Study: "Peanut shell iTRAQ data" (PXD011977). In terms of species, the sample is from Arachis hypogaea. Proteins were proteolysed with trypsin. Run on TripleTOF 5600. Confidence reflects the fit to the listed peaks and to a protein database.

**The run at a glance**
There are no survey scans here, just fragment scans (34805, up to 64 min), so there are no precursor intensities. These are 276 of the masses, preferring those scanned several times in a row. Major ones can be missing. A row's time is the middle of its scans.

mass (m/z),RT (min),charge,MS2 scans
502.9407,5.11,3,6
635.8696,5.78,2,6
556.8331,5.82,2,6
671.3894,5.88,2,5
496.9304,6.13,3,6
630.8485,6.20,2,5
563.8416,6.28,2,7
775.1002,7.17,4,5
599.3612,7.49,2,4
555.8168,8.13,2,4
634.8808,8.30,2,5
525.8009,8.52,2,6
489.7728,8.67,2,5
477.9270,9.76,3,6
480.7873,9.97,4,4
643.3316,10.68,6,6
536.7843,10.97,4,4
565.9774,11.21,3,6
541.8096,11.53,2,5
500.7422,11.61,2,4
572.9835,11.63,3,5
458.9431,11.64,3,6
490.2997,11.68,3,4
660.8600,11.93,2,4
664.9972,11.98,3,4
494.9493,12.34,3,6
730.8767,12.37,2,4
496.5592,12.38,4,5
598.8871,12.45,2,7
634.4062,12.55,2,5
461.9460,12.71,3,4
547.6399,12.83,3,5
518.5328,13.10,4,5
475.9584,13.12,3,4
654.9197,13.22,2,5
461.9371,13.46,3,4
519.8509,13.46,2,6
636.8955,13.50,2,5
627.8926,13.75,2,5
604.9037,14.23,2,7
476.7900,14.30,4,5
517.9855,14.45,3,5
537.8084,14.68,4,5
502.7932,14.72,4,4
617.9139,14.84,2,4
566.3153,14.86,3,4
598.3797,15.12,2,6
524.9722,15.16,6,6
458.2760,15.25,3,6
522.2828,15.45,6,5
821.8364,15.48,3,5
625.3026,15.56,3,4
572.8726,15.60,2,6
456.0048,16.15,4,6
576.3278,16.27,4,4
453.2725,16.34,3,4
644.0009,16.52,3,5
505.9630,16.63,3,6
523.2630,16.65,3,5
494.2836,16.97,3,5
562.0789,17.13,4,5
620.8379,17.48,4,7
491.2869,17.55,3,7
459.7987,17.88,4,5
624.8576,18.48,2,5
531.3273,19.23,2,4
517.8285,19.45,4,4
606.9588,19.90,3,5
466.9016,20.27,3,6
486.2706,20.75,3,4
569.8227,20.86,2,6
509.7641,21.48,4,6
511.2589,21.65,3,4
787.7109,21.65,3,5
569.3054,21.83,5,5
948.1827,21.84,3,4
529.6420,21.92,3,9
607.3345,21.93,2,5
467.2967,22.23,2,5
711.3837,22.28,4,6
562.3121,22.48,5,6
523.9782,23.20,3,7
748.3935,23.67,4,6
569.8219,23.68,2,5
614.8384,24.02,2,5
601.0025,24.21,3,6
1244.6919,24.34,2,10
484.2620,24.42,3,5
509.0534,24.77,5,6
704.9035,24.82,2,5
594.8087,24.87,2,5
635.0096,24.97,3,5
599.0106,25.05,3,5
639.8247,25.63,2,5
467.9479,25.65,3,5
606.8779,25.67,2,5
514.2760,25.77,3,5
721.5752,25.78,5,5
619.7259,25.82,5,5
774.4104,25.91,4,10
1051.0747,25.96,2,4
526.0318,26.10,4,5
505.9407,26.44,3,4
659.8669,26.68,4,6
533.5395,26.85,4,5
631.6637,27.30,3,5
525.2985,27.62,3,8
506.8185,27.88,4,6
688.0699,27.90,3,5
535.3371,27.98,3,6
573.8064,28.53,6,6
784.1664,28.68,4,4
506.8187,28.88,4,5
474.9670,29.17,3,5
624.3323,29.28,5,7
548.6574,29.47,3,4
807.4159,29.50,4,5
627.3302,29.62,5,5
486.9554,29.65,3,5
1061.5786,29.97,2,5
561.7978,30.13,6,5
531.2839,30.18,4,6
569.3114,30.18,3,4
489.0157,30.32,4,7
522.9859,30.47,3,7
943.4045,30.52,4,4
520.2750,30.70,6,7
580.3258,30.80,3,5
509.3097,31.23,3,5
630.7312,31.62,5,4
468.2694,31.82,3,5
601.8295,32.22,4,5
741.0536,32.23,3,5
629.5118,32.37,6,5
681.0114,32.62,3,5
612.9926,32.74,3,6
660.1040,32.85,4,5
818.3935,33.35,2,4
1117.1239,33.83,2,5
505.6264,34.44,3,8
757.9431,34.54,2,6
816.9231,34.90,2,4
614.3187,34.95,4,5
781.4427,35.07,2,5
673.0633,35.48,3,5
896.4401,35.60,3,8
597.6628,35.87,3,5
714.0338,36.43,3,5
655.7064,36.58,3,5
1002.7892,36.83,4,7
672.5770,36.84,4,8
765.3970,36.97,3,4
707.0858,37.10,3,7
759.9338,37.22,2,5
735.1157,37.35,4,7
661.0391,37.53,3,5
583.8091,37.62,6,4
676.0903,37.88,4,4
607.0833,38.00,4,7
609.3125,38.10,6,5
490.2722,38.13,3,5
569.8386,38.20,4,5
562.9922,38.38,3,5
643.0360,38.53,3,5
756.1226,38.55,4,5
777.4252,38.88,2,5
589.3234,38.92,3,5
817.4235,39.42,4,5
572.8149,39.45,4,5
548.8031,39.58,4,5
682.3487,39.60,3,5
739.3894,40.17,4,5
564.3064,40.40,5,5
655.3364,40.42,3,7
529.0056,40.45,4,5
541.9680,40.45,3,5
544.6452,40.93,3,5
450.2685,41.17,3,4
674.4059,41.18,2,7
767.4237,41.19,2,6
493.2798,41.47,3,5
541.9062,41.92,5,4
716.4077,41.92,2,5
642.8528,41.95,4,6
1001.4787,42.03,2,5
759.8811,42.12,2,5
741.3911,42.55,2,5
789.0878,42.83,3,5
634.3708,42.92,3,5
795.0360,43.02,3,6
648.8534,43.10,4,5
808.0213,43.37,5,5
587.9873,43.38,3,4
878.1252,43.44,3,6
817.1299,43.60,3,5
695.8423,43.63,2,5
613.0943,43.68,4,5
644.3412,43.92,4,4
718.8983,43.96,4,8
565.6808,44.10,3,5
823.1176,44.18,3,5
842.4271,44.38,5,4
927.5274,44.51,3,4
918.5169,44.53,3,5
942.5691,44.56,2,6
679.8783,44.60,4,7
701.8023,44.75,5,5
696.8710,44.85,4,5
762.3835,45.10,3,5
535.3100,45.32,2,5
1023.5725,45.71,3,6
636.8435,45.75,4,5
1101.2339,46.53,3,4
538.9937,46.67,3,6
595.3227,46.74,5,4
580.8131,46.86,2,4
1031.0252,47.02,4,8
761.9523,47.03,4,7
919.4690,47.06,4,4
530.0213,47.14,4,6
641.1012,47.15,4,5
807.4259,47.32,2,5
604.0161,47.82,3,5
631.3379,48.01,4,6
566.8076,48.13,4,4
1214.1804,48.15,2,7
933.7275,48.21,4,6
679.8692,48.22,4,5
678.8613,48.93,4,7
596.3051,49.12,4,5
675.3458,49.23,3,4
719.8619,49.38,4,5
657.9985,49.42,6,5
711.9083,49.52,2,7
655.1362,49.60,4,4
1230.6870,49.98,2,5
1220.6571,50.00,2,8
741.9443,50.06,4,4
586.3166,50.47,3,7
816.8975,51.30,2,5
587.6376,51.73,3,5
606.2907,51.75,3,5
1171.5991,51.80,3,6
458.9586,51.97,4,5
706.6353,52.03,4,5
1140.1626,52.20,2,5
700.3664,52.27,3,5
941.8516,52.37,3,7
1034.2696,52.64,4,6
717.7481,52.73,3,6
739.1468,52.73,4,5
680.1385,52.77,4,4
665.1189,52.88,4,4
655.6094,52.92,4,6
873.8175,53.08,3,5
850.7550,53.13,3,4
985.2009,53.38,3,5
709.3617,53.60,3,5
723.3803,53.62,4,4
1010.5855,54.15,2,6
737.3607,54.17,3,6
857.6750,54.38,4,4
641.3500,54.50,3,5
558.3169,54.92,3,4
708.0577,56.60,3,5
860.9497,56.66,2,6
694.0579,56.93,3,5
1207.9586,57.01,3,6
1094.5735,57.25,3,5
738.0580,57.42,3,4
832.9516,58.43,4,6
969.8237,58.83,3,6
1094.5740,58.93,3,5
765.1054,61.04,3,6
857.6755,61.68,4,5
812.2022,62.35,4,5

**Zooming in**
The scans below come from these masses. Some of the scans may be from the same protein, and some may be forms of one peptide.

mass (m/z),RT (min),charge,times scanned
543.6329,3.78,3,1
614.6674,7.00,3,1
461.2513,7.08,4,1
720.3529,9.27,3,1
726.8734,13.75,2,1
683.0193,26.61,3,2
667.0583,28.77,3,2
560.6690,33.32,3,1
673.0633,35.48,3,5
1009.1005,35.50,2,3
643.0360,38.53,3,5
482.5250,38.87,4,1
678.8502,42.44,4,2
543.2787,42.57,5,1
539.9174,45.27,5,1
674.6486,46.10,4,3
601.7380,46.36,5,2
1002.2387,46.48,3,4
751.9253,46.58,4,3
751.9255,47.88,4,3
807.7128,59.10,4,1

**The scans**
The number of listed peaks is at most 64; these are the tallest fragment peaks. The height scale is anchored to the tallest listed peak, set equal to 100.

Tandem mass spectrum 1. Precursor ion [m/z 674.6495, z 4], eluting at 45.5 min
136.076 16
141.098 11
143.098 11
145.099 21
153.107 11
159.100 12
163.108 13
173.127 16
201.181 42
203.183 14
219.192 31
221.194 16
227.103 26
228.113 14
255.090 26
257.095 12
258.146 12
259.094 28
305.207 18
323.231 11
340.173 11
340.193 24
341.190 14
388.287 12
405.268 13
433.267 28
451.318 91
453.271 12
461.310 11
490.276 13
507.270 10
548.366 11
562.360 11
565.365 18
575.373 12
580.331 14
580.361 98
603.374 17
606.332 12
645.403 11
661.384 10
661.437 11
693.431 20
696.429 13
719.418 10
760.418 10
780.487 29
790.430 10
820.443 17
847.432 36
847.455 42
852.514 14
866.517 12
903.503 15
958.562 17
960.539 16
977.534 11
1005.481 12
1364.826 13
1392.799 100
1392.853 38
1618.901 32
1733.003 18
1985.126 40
What it could be:
1. (itraq8)-QGLEN(deam)LK(itraq8)PELLASIEK(itraq8): firm
What each peak is: 580.361: y2 | 451.318: y1 | 847.455: b5 | 1985.126: b13-H2O | 1392.853: b7 | 1618.901: b9 | 780.487: y4 | 433.267: b1 | 693.431: y3 | 958.562: b12 2+ | 603.374: b3 | 960.539: b6 | 405.268: a1 | 453.271: PELL internal | 866.517: b10 2+ | 575.373: a3 | 562.360: y2-H2O

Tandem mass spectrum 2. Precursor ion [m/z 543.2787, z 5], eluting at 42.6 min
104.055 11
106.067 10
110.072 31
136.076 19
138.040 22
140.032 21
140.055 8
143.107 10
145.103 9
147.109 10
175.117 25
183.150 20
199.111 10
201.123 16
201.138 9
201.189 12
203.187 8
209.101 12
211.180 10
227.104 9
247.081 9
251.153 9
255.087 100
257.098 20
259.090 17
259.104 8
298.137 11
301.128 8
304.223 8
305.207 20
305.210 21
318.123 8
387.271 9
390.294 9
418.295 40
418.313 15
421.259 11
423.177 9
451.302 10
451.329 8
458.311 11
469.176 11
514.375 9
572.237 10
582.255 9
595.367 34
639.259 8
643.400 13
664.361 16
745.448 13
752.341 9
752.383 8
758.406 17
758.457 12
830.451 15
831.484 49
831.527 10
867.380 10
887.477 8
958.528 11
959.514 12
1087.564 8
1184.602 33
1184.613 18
What it could be:
1. (itraq8)-LMDIDSEHLGIPEAEYHAIVR: firm
What each peak is: 418.295: b1 | 595.367: y5 | 1184.602: y10 | 110.072: immonium H | 175.117: y1 | 305.210: cleaved tag | 136.076: immonium Y | 664.361: b3 | 421.259: HLGI internal | 458.311: y4 | 958.528: y8 | 298.137: PEA internal | 104.055: immonium M | 387.271: y3 | 390.294: a1 | 887.477: y7 | 752.383: b17 3+ | 1087.564: y9

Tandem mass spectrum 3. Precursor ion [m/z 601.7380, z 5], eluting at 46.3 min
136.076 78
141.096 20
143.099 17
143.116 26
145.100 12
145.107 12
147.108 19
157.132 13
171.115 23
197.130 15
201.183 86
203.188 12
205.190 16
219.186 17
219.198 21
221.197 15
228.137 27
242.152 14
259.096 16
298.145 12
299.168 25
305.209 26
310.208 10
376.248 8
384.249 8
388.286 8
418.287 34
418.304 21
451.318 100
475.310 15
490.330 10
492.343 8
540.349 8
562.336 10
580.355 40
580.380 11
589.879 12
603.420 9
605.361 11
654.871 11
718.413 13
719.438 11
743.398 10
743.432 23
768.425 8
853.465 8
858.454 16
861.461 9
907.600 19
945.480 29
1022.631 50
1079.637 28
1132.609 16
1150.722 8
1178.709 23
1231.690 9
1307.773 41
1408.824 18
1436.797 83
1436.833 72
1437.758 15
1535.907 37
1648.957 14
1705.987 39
What it could be:
1. (itraq8)-LGK(itraq8)N(deam)GVEEVLGLGALSDYEK(itraq8): firm
What each peak is: 451.318: y1 | 136.076: immonium Y | 1436.833: b8 | 1022.631: b4 | 1307.773: b7 | 580.355: y2 | 1705.987: b11 | 1535.907: b9 | 945.480: y5 | 305.209: cleaved tag | 299.168: GLGA internal | 743.432: y3 | 418.304: b1 | 1408.824: a8 | 858.454: y4 | 475.310: b2 | 242.152: LGA internal | 1648.957: b10 | 589.879: b6 2+ | 490.330: GK(itraq8) internal

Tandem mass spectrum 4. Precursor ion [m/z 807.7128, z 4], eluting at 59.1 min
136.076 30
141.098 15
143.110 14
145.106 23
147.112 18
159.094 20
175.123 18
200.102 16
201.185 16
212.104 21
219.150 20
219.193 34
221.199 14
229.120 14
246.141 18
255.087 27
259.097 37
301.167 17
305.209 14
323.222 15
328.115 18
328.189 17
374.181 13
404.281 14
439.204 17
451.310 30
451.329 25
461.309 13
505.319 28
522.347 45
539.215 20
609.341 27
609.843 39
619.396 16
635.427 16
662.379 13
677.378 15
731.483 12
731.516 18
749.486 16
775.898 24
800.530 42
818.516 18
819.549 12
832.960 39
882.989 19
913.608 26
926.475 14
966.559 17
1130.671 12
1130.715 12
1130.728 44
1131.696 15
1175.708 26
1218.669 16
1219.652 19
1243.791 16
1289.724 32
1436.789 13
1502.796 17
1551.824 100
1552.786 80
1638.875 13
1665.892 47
What it could be:
1. (itraq8)-TVLLSIQALLSAPNPDDPLSENIAK(itraq8): good
What each peak is: 522.347: y2 | 800.530: b5-H2O | 451.310: y1 | 913.608: b6-H2O | 1175.708: y8 | 818.516: b5 | 1502.796: y11 | 1243.791: b9 | 749.486: y4 | 731.483: b4 | 1130.715: b8

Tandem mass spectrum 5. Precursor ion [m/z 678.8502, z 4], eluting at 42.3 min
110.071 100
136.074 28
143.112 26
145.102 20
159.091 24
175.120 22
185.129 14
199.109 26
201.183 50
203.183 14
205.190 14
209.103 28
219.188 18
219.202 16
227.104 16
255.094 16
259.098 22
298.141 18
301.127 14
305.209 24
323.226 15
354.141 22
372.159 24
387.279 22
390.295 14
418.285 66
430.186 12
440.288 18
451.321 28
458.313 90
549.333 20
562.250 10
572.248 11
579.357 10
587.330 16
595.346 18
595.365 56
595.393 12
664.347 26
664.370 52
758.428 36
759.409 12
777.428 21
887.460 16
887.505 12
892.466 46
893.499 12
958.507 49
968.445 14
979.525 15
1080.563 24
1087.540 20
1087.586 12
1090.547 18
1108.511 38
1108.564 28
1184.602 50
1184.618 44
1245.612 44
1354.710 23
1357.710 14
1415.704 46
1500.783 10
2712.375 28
The same neutral mass as scan 2, in a different charge state and at about the same time. Recurring here: scan 2's y1, y3, y4, y5, y7, y8, y9 and y10.
What it could be:
1. (itraq8)-LMDIDSEHLGIPEAEYHAIVR: firm
What each peak is: 110.071: immonium H | 458.313: y4 | 595.365: y5 | 664.370: b3 | 1184.602: y10 | 958.507: y8 | 1415.704: b10 | 892.466: b5 | 1245.612: b8 | 758.428: y6 | 209.103: HA internal | 2712.375: prec | 136.074: immonium Y | 1108.564: b7 | 199.109: PE-CO internal | 1354.710: y12 | 387.279: y3 | 175.120: y1 | 354.141: SEH internal | 549.333: b2 | 1087.540: y9 | 1090.547: b7-H2O | 298.141: PEA internal | 227.104: PE internal | 887.460: y7 | 979.525: b6 | 390.295: a1 | 185.129: AI internal | 301.127: YH internal

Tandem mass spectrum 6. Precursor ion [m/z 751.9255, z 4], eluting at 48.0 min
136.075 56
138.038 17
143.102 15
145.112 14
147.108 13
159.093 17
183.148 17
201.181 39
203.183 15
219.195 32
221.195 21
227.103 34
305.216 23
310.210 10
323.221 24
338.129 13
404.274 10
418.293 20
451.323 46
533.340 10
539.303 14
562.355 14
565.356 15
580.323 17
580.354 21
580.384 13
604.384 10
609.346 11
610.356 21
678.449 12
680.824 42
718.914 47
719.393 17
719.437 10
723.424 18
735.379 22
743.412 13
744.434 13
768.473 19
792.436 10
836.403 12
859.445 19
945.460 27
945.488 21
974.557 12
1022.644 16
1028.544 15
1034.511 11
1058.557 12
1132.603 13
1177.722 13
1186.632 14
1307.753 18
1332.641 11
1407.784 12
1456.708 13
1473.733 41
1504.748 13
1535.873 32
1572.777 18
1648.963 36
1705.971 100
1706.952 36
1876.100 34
Same neutral mass as scan 3, in a different charge state, but 2 min later. The peaks in common include scan 3's b4, b7, b10, b11, y1, y2 and y5.
What it could be:
1. (itraq8)-LGK(itraq8)N(deam)GVEEVLGLGALSDYEK(itraq8): good
What each peak is: 1705.971: b11 | 136.075: immonium Y | 718.914: b8 2+ | 451.323: y1 | 1648.963: b10 | 1876.100: b13 | 1535.873: b9 | 580.354: y2 | 945.488: y5 | 418.293: b1 | 1307.753: b7 | 1022.644: b4 | 562.355: y2-H2O | 1186.632: y8 | 743.412: y3 | 1058.557: y6

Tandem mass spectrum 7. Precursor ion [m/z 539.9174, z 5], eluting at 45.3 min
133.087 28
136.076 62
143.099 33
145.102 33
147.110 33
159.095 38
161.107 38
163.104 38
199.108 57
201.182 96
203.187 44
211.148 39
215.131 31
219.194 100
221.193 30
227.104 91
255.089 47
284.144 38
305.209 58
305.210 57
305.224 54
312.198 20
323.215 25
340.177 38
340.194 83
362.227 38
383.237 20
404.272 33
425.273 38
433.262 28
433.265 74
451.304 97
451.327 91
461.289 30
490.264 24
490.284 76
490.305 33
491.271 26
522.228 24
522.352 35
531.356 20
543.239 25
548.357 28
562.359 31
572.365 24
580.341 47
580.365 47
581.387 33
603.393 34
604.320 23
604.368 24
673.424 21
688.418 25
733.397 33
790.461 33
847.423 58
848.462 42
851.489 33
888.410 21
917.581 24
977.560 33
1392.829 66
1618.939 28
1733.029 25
Same neutral mass as scan 1, in a different charge state and at about the same time. A modification may sit on another residue here, which would move the fragments between the two sites. Shared peaks include scan 1's b7, y1 and y2.
What it could be:
1. (itraq8)-Q(deam)GLENLK(itraq8)PELLASIEK(itraq8): tentative
2. (itraq8)-QGLEN(deam)LK(itraq8)PELLASIEK(itraq8): speculative
Localization is not certain.
What each peak is, taking the likeliest candidate: 451.327: y1 | 1392.829: b7 | 580.365: y2 | 733.397: b4 | 562.359: y2-H2O | 1618.939: b9 | 491.271: b2 | 688.418: b7-NH3 2+ | 604.368: b3

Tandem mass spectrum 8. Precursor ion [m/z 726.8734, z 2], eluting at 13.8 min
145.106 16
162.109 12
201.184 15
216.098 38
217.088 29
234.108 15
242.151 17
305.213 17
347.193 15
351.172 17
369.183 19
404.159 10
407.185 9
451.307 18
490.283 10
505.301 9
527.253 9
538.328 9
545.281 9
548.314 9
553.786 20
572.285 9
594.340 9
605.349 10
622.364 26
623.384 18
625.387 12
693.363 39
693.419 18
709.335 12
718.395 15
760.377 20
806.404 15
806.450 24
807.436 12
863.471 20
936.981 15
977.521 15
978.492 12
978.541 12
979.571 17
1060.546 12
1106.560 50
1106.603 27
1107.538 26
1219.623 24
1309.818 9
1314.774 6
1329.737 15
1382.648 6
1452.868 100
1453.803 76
What it could be:
1. (itraq8)-STEAIGNEIQS: firm
What each peak is: 1106.560: b8 | 693.363: b4 | 216.098: y2-H2O | 1219.623: b9 | 806.450: b5 | 760.377: y7 | 863.471: b6 | 347.193: y3 | 234.108: y2 | 977.521: b7 | 594.340: a3

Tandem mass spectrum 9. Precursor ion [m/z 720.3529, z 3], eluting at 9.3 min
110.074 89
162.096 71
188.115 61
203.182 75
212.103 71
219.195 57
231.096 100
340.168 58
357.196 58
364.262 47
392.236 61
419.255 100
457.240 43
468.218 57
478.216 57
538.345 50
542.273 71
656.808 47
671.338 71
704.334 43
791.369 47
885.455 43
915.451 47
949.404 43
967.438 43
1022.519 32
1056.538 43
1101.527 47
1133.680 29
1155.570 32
What it could be:
1. (itraq8)-NHDLESTPNQQIQTET: fair
What each peak is: 419.255: b1 | 231.096: y2-H2O | 110.074: immonium H | 542.273: b7-H2O 2+ | 671.338: b3 | 468.218: PNQQ internal | 478.216: y4 | 1101.527: b7 | 457.240: b5 2+

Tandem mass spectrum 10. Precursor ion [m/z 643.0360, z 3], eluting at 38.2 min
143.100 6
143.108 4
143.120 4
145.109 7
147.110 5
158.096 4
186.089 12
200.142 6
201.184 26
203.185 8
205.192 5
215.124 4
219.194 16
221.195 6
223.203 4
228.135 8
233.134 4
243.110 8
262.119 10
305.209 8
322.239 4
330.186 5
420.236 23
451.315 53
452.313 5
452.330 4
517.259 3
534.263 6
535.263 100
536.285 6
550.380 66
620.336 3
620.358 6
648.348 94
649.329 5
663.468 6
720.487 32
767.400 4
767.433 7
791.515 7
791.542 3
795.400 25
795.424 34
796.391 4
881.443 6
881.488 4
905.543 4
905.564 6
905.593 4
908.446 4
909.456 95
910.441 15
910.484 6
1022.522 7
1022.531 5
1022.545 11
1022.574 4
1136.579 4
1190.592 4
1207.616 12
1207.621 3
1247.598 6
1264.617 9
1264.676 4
What it could be:
1. (itraq8)-DDLFNINAGIVK(itraq8): firm
What each peak is: 535.263: b2 | 909.456: b5 | 648.348: b3 | 550.380: y2 | 451.315: y1 | 795.424: b4 | 720.487: y4 | 420.236: b1 | 1022.545: b6 | 262.119: FN internal | 228.135: NI internal | 305.209: cleaved tag | 791.515: y5 | 1247.598: b9-NH3 | 620.358: a3 | 905.564: y6 | 663.468: y3 | 1136.579: b7 | 1190.592: b8-NH3 | 1207.621: b8 | 517.259: b2-H2O

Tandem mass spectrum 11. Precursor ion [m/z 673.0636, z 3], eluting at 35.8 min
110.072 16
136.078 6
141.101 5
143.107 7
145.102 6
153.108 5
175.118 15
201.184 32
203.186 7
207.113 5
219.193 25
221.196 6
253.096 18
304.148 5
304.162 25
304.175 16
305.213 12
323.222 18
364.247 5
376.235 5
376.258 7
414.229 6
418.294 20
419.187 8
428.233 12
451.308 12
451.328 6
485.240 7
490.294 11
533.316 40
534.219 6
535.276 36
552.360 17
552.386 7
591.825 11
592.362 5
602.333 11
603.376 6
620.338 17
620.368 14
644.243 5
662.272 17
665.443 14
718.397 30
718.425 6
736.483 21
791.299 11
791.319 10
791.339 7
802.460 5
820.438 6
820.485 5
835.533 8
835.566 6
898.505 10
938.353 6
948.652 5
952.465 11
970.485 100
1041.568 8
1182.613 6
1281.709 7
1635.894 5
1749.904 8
What it could be:
1. (itraq8)-ANLDHDVIVALTK(itraq8): firm
What each peak is: 970.485: b6 | 535.276: b7 2+ | 718.397: b4 | 736.483: y4 | 552.360: y2 | 110.072: immonium H | 665.443: y3 | 428.233: b5 2+ | 305.213: cleaved tag | 490.294: b2 | 952.465: b6-H2O | 591.825: b8 2+ | 1281.709: b9 | 835.566: y5 | 603.376: b3 | 948.652: y6

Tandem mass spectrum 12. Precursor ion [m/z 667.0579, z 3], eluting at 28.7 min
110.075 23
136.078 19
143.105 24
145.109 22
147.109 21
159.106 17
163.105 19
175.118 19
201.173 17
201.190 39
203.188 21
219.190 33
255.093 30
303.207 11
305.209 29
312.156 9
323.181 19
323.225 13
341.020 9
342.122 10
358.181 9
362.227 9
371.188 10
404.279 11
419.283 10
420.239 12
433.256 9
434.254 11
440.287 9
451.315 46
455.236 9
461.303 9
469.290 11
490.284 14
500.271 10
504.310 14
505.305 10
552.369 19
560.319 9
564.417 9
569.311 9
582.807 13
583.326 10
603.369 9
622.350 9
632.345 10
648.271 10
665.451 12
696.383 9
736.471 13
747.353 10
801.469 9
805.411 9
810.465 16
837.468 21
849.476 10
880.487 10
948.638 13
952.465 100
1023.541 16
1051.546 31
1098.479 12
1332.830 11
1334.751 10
What it could be:
1. (itraq8)-ANLD(-h2o)HDVIVALTK(itraq8): tentative
2. (itraq8)-ANLDHD(-h2o)VIVALTK(itraq8): tentative
Localization is not certain.
What each peak is, taking the likeliest candidate: 952.465: b6 | 451.315: y1 | 1051.546: b7 | 837.468: b5 | 552.369: y2 | 490.284: b2 | 948.638: y6 | 665.451: y3 | 632.345: b9 2+ | 1334.751: b10 | 603.369: b3

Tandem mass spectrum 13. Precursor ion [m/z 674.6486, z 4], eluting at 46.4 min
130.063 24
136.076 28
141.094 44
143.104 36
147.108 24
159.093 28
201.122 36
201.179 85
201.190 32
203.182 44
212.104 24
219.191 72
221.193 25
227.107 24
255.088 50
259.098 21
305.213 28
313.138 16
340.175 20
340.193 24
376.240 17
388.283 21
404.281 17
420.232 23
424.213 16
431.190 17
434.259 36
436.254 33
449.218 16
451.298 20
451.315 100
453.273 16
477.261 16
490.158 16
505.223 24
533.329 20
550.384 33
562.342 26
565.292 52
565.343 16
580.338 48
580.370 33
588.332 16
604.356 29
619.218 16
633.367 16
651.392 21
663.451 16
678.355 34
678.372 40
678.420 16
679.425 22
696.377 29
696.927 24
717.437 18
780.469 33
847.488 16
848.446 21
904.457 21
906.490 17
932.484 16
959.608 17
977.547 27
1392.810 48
What it could be:
1. (itraq8)-Q(deam)GLENLK(itraq8)PELLASIEK(itraq8): speculative
2. (itraq8)-EMLPIIVYK(itraq8)ESFSVK(itraq8): speculative
The fragments do not clearly separate these candidates.
What each peak is, taking the likeliest candidate: 451.315: y1 | 1392.810: b7 | 434.259: b1 | 580.370: y2 | 780.469: y4 | 604.356: b3 | 305.213: cleaved tag | 562.342: y2-H2O | 696.927: b7 2+

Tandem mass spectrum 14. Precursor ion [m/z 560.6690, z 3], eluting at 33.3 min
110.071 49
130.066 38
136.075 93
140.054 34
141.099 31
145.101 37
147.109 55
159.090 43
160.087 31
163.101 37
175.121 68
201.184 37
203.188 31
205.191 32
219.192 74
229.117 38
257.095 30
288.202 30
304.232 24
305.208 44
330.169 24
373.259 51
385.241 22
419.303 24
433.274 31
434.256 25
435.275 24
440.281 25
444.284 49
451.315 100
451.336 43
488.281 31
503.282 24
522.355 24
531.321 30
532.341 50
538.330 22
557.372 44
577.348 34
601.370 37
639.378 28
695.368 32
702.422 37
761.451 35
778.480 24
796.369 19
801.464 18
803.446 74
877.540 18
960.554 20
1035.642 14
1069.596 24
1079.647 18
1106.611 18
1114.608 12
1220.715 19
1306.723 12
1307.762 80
What it could be:
1. (itraq8)-RLFGVTTLDVVR: firm
What each peak is: 1307.762: b9 | 803.446: y7 | 175.121: y1 | 373.259: y3 | 557.372: b2-NH3 | 702.422: y6 | 601.370: y5 | 761.451: b4-NH3 | 488.281: y4 | 531.321: b7-H2O 2+ | 778.480: b4 | 877.540: b5 | 1079.647: b7 | 1106.611: y10

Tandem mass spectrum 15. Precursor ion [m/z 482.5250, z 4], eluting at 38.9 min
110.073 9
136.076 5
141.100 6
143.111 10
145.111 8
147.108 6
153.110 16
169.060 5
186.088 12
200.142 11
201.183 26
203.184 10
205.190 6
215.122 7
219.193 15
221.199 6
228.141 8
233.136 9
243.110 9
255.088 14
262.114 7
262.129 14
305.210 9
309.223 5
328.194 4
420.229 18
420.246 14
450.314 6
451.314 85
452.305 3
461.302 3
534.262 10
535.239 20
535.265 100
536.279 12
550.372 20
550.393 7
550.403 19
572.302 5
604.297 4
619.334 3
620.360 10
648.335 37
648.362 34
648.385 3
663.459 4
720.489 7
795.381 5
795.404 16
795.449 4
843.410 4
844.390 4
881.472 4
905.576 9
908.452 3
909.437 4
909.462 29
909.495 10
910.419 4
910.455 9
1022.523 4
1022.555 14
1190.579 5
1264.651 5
The same neutral mass as scan 10, in a different charge state. The peaks in common include that scan's b3, b5, b6, y1, y2, y3, y4 and y6.
What it could be:
1. (itraq8)-DDLFNINAGIVK(itraq8): firm
What each peak is: 535.265: b2 | 451.314: y1 | 648.362: b3 | 909.462: b5 | 795.404: b4 | 1022.555: b6 | 420.246: b1 | 186.088: NA internal | 620.360: a3 | 243.110: NAG internal | 905.576: y6 | 305.210: cleaved tag | 550.393: y2 | 720.489: y4 | 1264.651: b9 | 1190.579: b8-NH3 | 881.472: a5 | 663.459: y3

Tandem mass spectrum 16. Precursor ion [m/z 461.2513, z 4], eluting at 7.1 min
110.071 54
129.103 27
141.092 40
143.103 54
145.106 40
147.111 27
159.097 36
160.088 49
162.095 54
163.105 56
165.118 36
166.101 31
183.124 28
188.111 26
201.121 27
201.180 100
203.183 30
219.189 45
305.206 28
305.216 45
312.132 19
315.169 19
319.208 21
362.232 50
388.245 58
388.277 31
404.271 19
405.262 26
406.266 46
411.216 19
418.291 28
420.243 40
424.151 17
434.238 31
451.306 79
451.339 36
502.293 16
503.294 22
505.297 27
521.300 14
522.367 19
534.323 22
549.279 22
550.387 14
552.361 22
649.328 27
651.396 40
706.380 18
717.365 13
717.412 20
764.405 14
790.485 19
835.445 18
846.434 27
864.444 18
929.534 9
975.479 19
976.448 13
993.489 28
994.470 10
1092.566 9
What it could be:
1. (itraq8)-TQDGGTEVVEAK(itraq8): good
What each peak is: 406.266: b1 | 305.216: cleaved tag | 651.396: y3 | 993.489: b7 | 846.434: b6-H2O | 534.323: b2 | 975.479: b7-H2O | 522.367: y2 | 706.380: b4 | 864.444: b6 | 976.448: b7-NH3 | 1092.566: b8

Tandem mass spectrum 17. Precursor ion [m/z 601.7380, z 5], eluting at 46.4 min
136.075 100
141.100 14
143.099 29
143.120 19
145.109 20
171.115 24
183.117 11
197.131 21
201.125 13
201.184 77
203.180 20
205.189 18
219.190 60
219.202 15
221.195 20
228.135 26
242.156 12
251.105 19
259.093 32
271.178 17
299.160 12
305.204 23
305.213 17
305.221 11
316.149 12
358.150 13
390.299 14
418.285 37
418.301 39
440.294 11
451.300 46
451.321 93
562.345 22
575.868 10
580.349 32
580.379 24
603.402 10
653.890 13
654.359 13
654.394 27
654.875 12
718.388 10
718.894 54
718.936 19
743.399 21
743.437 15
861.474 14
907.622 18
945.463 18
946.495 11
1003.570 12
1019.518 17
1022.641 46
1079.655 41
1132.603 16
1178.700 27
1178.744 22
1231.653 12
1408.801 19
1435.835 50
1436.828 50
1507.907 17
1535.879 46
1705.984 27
Same precursor as scan 3 and at about the same time. The peaks in common include scan 3's b1, b4, b8, b9, b11, y1 and y3.
What it could be:
1. (itraq8)-LGK(itraq8)N(deam)GVEEVLGLGALSDYEK(itraq8): firm
What each peak is: 136.075: immonium Y | 451.321: y1 | 1436.828: b8 | 1022.641: b4 | 1535.879: b9 | 1079.655: b5 | 418.301: b1 | 654.394: b7 2+ | 1705.984: b11 | 228.135: GLG internal | 1178.744: b6 | 562.345: y2-H2O | 907.622: b3 | 305.213: cleaved tag | 1507.907: a9 | 743.437: y3 | 390.299: a1 | 316.149: LSD internal

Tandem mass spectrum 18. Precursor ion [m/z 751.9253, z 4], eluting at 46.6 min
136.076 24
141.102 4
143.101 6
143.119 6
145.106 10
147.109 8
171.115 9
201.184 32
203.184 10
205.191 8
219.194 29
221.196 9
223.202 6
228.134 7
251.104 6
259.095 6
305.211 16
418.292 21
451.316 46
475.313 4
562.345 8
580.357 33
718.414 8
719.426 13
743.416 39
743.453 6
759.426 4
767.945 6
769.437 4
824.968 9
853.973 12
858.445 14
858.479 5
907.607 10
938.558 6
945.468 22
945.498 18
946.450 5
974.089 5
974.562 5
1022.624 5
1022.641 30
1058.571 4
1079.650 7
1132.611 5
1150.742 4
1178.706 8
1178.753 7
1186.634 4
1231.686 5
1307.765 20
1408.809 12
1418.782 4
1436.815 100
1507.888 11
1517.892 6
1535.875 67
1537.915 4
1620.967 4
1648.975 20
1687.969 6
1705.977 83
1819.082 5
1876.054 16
The same precursor as scan 6. Recurring here: scan 6's b10, b11, y1, y2, y3, y5, y6 and y8.
What it could be:
1. (itraq8)-LGK(itraq8)N(deam)GVEEVLGLGALSDYEK(itraq8): firm
What each peak is: 1436.815: b8 | 1705.977: b11 | 1535.875: b9 | 451.316: y1 | 743.416: y3 | 580.357: y2 | 1022.641: b4 | 136.076: immonium Y | 945.468: y5 | 418.292: b1 | 1307.765: b7 | 1648.975: b10 | 305.211: cleaved tag | 1876.054: b13 | 858.445: y4 | 1408.809: a8 | 1507.888: a9 | 907.607: b3 | 824.968: b10 2+ | 562.345: y2-H2O | 228.134: GLG internal | 1079.650: b5 | 1178.753: b6 | 1687.969: b11-H2O | 1517.892: b9-H2O | 938.558: b13 2+ | 1819.082: b12 | 974.089: b14 2+ | 1058.571: y6 | 1620.967: a10 | 1418.782: b8-H2O | 475.313: b2 | 1186.634: y8 | 759.426: b9-H2O 2+

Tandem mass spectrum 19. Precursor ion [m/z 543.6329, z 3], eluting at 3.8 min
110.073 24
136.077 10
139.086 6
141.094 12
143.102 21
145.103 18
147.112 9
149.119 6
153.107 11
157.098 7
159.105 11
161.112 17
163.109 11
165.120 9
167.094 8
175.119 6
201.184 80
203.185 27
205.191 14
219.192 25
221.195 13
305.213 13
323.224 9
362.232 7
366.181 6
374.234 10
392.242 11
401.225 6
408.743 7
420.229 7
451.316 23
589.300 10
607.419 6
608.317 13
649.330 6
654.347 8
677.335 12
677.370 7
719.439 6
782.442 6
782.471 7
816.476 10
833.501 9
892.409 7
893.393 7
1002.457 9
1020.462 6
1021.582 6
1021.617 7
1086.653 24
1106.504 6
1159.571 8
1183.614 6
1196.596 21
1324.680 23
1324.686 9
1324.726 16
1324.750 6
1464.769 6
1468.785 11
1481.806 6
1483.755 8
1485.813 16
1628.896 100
What it could be:
1. (itraq8)-SSESTPERK(itraq8): fair
What each peak is: 1628.896: prec | 451.316: y1 | 608.317: b3 | 305.213: cleaved tag | 677.335: b4-H2O | 392.242: b1 | 816.476: y4-NH3 | 833.501: y4 | 408.743: y4-NH3 2+ | 1021.582: y6 | 719.439: y3-NH3 | 607.419: y2

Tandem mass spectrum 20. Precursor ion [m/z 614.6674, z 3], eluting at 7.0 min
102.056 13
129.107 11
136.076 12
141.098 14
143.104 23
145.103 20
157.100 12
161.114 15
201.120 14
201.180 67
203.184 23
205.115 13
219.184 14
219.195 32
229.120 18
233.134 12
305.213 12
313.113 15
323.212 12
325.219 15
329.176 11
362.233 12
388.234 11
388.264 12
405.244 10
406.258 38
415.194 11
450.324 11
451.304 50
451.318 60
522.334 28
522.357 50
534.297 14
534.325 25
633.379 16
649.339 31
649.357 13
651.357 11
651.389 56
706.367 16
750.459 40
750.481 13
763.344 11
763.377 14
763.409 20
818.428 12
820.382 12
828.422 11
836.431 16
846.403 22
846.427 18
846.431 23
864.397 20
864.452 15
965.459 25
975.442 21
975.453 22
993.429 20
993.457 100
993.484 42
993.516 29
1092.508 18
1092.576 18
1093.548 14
The same neutral mass as scan 16, at another charge and at about the same time. Shared peaks include scan 16's b1, b2, b4, b6, b7, y2 and y3.
What it could be:
1. (itraq8)-TQDGGTEVVEAK(itraq8): firm
What each peak is: 451.318: y1 | 651.389: y3 | 522.357: y2 | 993.484: b7 | 750.459: y4 | 406.258: b1 | 649.339: b3 | 534.325: b2 | 975.453: b7-H2O | 846.427: b6-H2O | 706.367: b4 | 633.379: y3-H2O | 864.452: b6 | 763.377: b5 | 102.056: immonium E | 305.213: cleaved tag

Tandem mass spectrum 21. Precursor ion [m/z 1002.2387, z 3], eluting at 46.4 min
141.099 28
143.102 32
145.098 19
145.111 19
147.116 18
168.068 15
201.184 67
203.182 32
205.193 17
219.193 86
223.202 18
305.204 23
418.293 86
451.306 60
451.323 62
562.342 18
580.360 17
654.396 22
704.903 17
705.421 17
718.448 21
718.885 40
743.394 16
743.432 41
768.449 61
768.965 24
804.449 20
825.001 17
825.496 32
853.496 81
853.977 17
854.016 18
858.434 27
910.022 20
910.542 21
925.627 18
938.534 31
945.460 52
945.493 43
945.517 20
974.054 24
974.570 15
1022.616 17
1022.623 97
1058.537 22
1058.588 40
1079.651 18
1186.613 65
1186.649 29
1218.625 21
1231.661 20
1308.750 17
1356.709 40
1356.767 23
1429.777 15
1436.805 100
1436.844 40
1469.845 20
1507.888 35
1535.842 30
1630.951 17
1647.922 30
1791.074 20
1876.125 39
Same neutral mass as scan 6, at another charge, but 2 min earlier. The peaks in common include that scan's b1, b13, y1, y2, y5 and y8.
What it could be:
1. (itraq8)-LGK(itraq8)N(deam)GVEEVLGLGALSDYEK(itraq8): good
What each peak is: 1436.805: b8 | 418.293: b1 | 853.496: b11 2+ | 1186.613: y8 | 451.323: y1 | 768.449: b9 2+ | 945.493: y5 | 743.432: y3 | 1058.588: y6 | 1356.709: y10 | 1876.125: b13 | 825.496: b10 2+ M+1 | 858.434: y4 | 974.054: b14 2+ | 654.396: b7 2+ | 1469.845: y11 | 1079.651: b5 | 562.342: y2-H2O | 1630.951: b10-H2O | 825.001: b10 2+ | 580.360: y2

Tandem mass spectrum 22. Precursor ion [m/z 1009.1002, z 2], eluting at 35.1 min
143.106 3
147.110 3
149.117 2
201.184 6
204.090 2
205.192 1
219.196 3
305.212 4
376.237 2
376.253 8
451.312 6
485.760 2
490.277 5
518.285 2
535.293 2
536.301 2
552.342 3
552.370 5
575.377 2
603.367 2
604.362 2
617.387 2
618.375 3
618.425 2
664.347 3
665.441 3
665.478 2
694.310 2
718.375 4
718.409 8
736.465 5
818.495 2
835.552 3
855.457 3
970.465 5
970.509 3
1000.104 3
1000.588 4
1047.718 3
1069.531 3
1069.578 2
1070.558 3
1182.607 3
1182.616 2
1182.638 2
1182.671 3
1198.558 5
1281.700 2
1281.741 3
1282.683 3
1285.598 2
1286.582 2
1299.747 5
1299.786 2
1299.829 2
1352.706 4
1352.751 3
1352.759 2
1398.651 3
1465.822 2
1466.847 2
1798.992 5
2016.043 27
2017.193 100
Same neutral mass as scan 11, in a different charge state. Shared peaks include that scan's b3, b4, b9, y2, y3 and y5.
What it could be:
1. (itraq8)-ANLDHDVIVALTK(itraq8): firm
What each peak is: 2017.193: prec | 718.409: b4 | 376.253: b1 | 451.312: y1 | 552.370: y2 | 305.212: cleaved tag | 1000.588: prec-NH3 2+ | 1352.751: b10 | 665.441: y3 | 1000.104: prec-H2O 2+ | 835.552: y5 | 1047.718: y7 | 855.457: b5 | 1069.578: b7 | 1299.786: y9 | 603.367: b3 | 1465.822: b11 | 1281.700: b9 | 575.377: a3 | 535.293: b7 2+ | 1182.638: b8

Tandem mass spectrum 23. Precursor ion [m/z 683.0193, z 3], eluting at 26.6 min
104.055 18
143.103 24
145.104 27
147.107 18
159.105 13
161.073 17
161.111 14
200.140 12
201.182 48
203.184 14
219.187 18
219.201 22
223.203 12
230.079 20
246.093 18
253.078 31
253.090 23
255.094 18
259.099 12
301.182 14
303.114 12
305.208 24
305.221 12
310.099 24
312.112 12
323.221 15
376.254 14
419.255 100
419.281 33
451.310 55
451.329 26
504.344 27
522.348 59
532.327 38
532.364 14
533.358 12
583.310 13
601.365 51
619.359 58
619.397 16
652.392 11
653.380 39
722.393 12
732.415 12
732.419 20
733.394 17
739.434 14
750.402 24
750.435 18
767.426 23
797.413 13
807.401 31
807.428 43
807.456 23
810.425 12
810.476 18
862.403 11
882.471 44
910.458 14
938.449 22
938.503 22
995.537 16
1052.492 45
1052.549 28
What it could be:
1. (itraq8)-NISMGMNLN(deam)NMAK(itraq8): fair
2. (itraq8)-NISMGMNLNNMAK(itraq8) via the M+1 peak: speculative
3. (itraq8)-NISMGMNLNN(deam)MAK(itraq8): speculative
What each peak is, taking the likeliest candidate: 419.255: b1 | 522.348: y2 | 619.359: b3 | 451.310: y1 | 601.365: b3-H2O | 1052.492: b7 | 882.471: y5 | 807.428: b5 | 653.380: y3 | 532.327: b2 | 504.344: a2 | 305.208: cleaved tag | 750.402: b4 | 767.426: y4 | 938.449: b6 | 104.055: immonium M | 733.394: b4-NH3 | 995.537: y6

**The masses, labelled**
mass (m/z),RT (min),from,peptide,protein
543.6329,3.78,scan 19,(itraq8)-SSESTPERK(itraq8) (uncertain),"Malate dehydrogenase (A0A445A3S6), if the peptide is right"
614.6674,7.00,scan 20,(itraq8)-TQDGGTEVVEAK(itraq8),Malate dehydrogenase (A0A445A3S6)
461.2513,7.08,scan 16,(itraq8)-TQDGGTEVVEAK(itraq8),Malate dehydrogenase (A0A445A3S6)
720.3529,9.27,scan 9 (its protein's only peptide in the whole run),(itraq8)-NHDLESTPNQQIQTET (uncertain),"Condensin complex subunit 1 C-terminal domain-containing protein (A0A444YNU7), if the peptide is right (rests on one peptide)"
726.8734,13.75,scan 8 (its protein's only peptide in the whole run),(itraq8)-STEAIGNEIQS,CBS domain-containing protein (A0A445DCT7) (rests on one peptide)
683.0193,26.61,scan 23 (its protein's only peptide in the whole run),(itraq8)-NISMGMNLN(deam)NMAK(itraq8) (modification uncertain),DNA sliding clamp PCNA (A0A445CLH1) (rests on one peptide)
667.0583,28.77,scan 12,(itraq8)-ANLD(-h2o)HDVIVALTK(itraq8) (site uncertain),Malate dehydrogenase (A0A445A3S6)
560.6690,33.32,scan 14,(itraq8)-RLFGVTTLDVVR,Malate dehydrogenase (A0A445A3S6)
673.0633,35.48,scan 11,(itraq8)-ANLDHDVIVALTK(itraq8),Malate dehydrogenase (A0A445A3S6)
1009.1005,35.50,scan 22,(itraq8)-ANLDHDVIVALTK(itraq8),Malate dehydrogenase (A0A445A3S6)
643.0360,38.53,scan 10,(itraq8)-DDLFNINAGIVK(itraq8),Malate dehydrogenase (A0A445A3S6)
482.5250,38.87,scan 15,(itraq8)-DDLFNINAGIVK(itraq8),Malate dehydrogenase (A0A445A3S6)
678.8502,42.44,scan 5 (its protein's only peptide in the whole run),(itraq8)-LMDIDSEHLGIPEAEYHAIVR,DNA sliding clamp PCNA (A0A445CLH1) (rests on one peptide)
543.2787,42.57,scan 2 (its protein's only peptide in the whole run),(itraq8)-LMDIDSEHLGIPEAEYHAIVR,DNA sliding clamp PCNA (A0A445CLH1) (rests on one peptide)
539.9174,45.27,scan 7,(itraq8)-Q(deam)GLENLK(itraq8)PELLASIEK(itraq8) (uncertain),"Malate dehydrogenase (A0A445A3S6), if the peptide is right"
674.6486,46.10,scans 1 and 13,(itraq8)-QGLEN(deam)LK(itraq8)PELLASIEK(itraq8),Malate dehydrogenase (A0A445A3S6)
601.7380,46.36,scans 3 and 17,(itraq8)-LGK(itraq8)N(deam)GVEEVLGLGALSDYEK(itraq8),Malate dehydrogenase (A0A445A3S6)
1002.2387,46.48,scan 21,(itraq8)-LGK(itraq8)N(deam)GVEEVLGLGALSDYEK(itraq8),Malate dehydrogenase (A0A445A3S6)
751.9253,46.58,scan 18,(itraq8)-LGK(itraq8)N(deam)GVEEVLGLGALSDYEK(itraq8),Malate dehydrogenase (A0A445A3S6)
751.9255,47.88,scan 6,(itraq8)-LGK(itraq8)N(deam)GVEEVLGLGALSDYEK(itraq8),Malate dehydrogenase (A0A445A3S6)
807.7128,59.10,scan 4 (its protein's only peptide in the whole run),(itraq8)-TVLLSIQALLSAPNPDDPLSENIAK(itraq8),E2 ubiquitin-conjugating enzyme (Q45W77) (rests on one peptide)

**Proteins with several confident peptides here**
- Scans 1, 3, 6, 10, 11, 12, 14, 15, 16, 17, 18, 20, 21 and 22: 6 peptides of Malate dehydrogenase (Ahy_B03g066347, A0A445A3S6). These scans cover residues 120-131, 174-185, 225-237, 239-250 and 303-338 of its 345 residues. Scans 7, 13 and 19 may belong here too.
- Scans 2, 5 and 23: 2 peptides of DNA sliding clamp PCNA (Ahy_A06g026732, A0A445CLH1). These scans cover residues 65-77 and 118-138 of its 266 residues.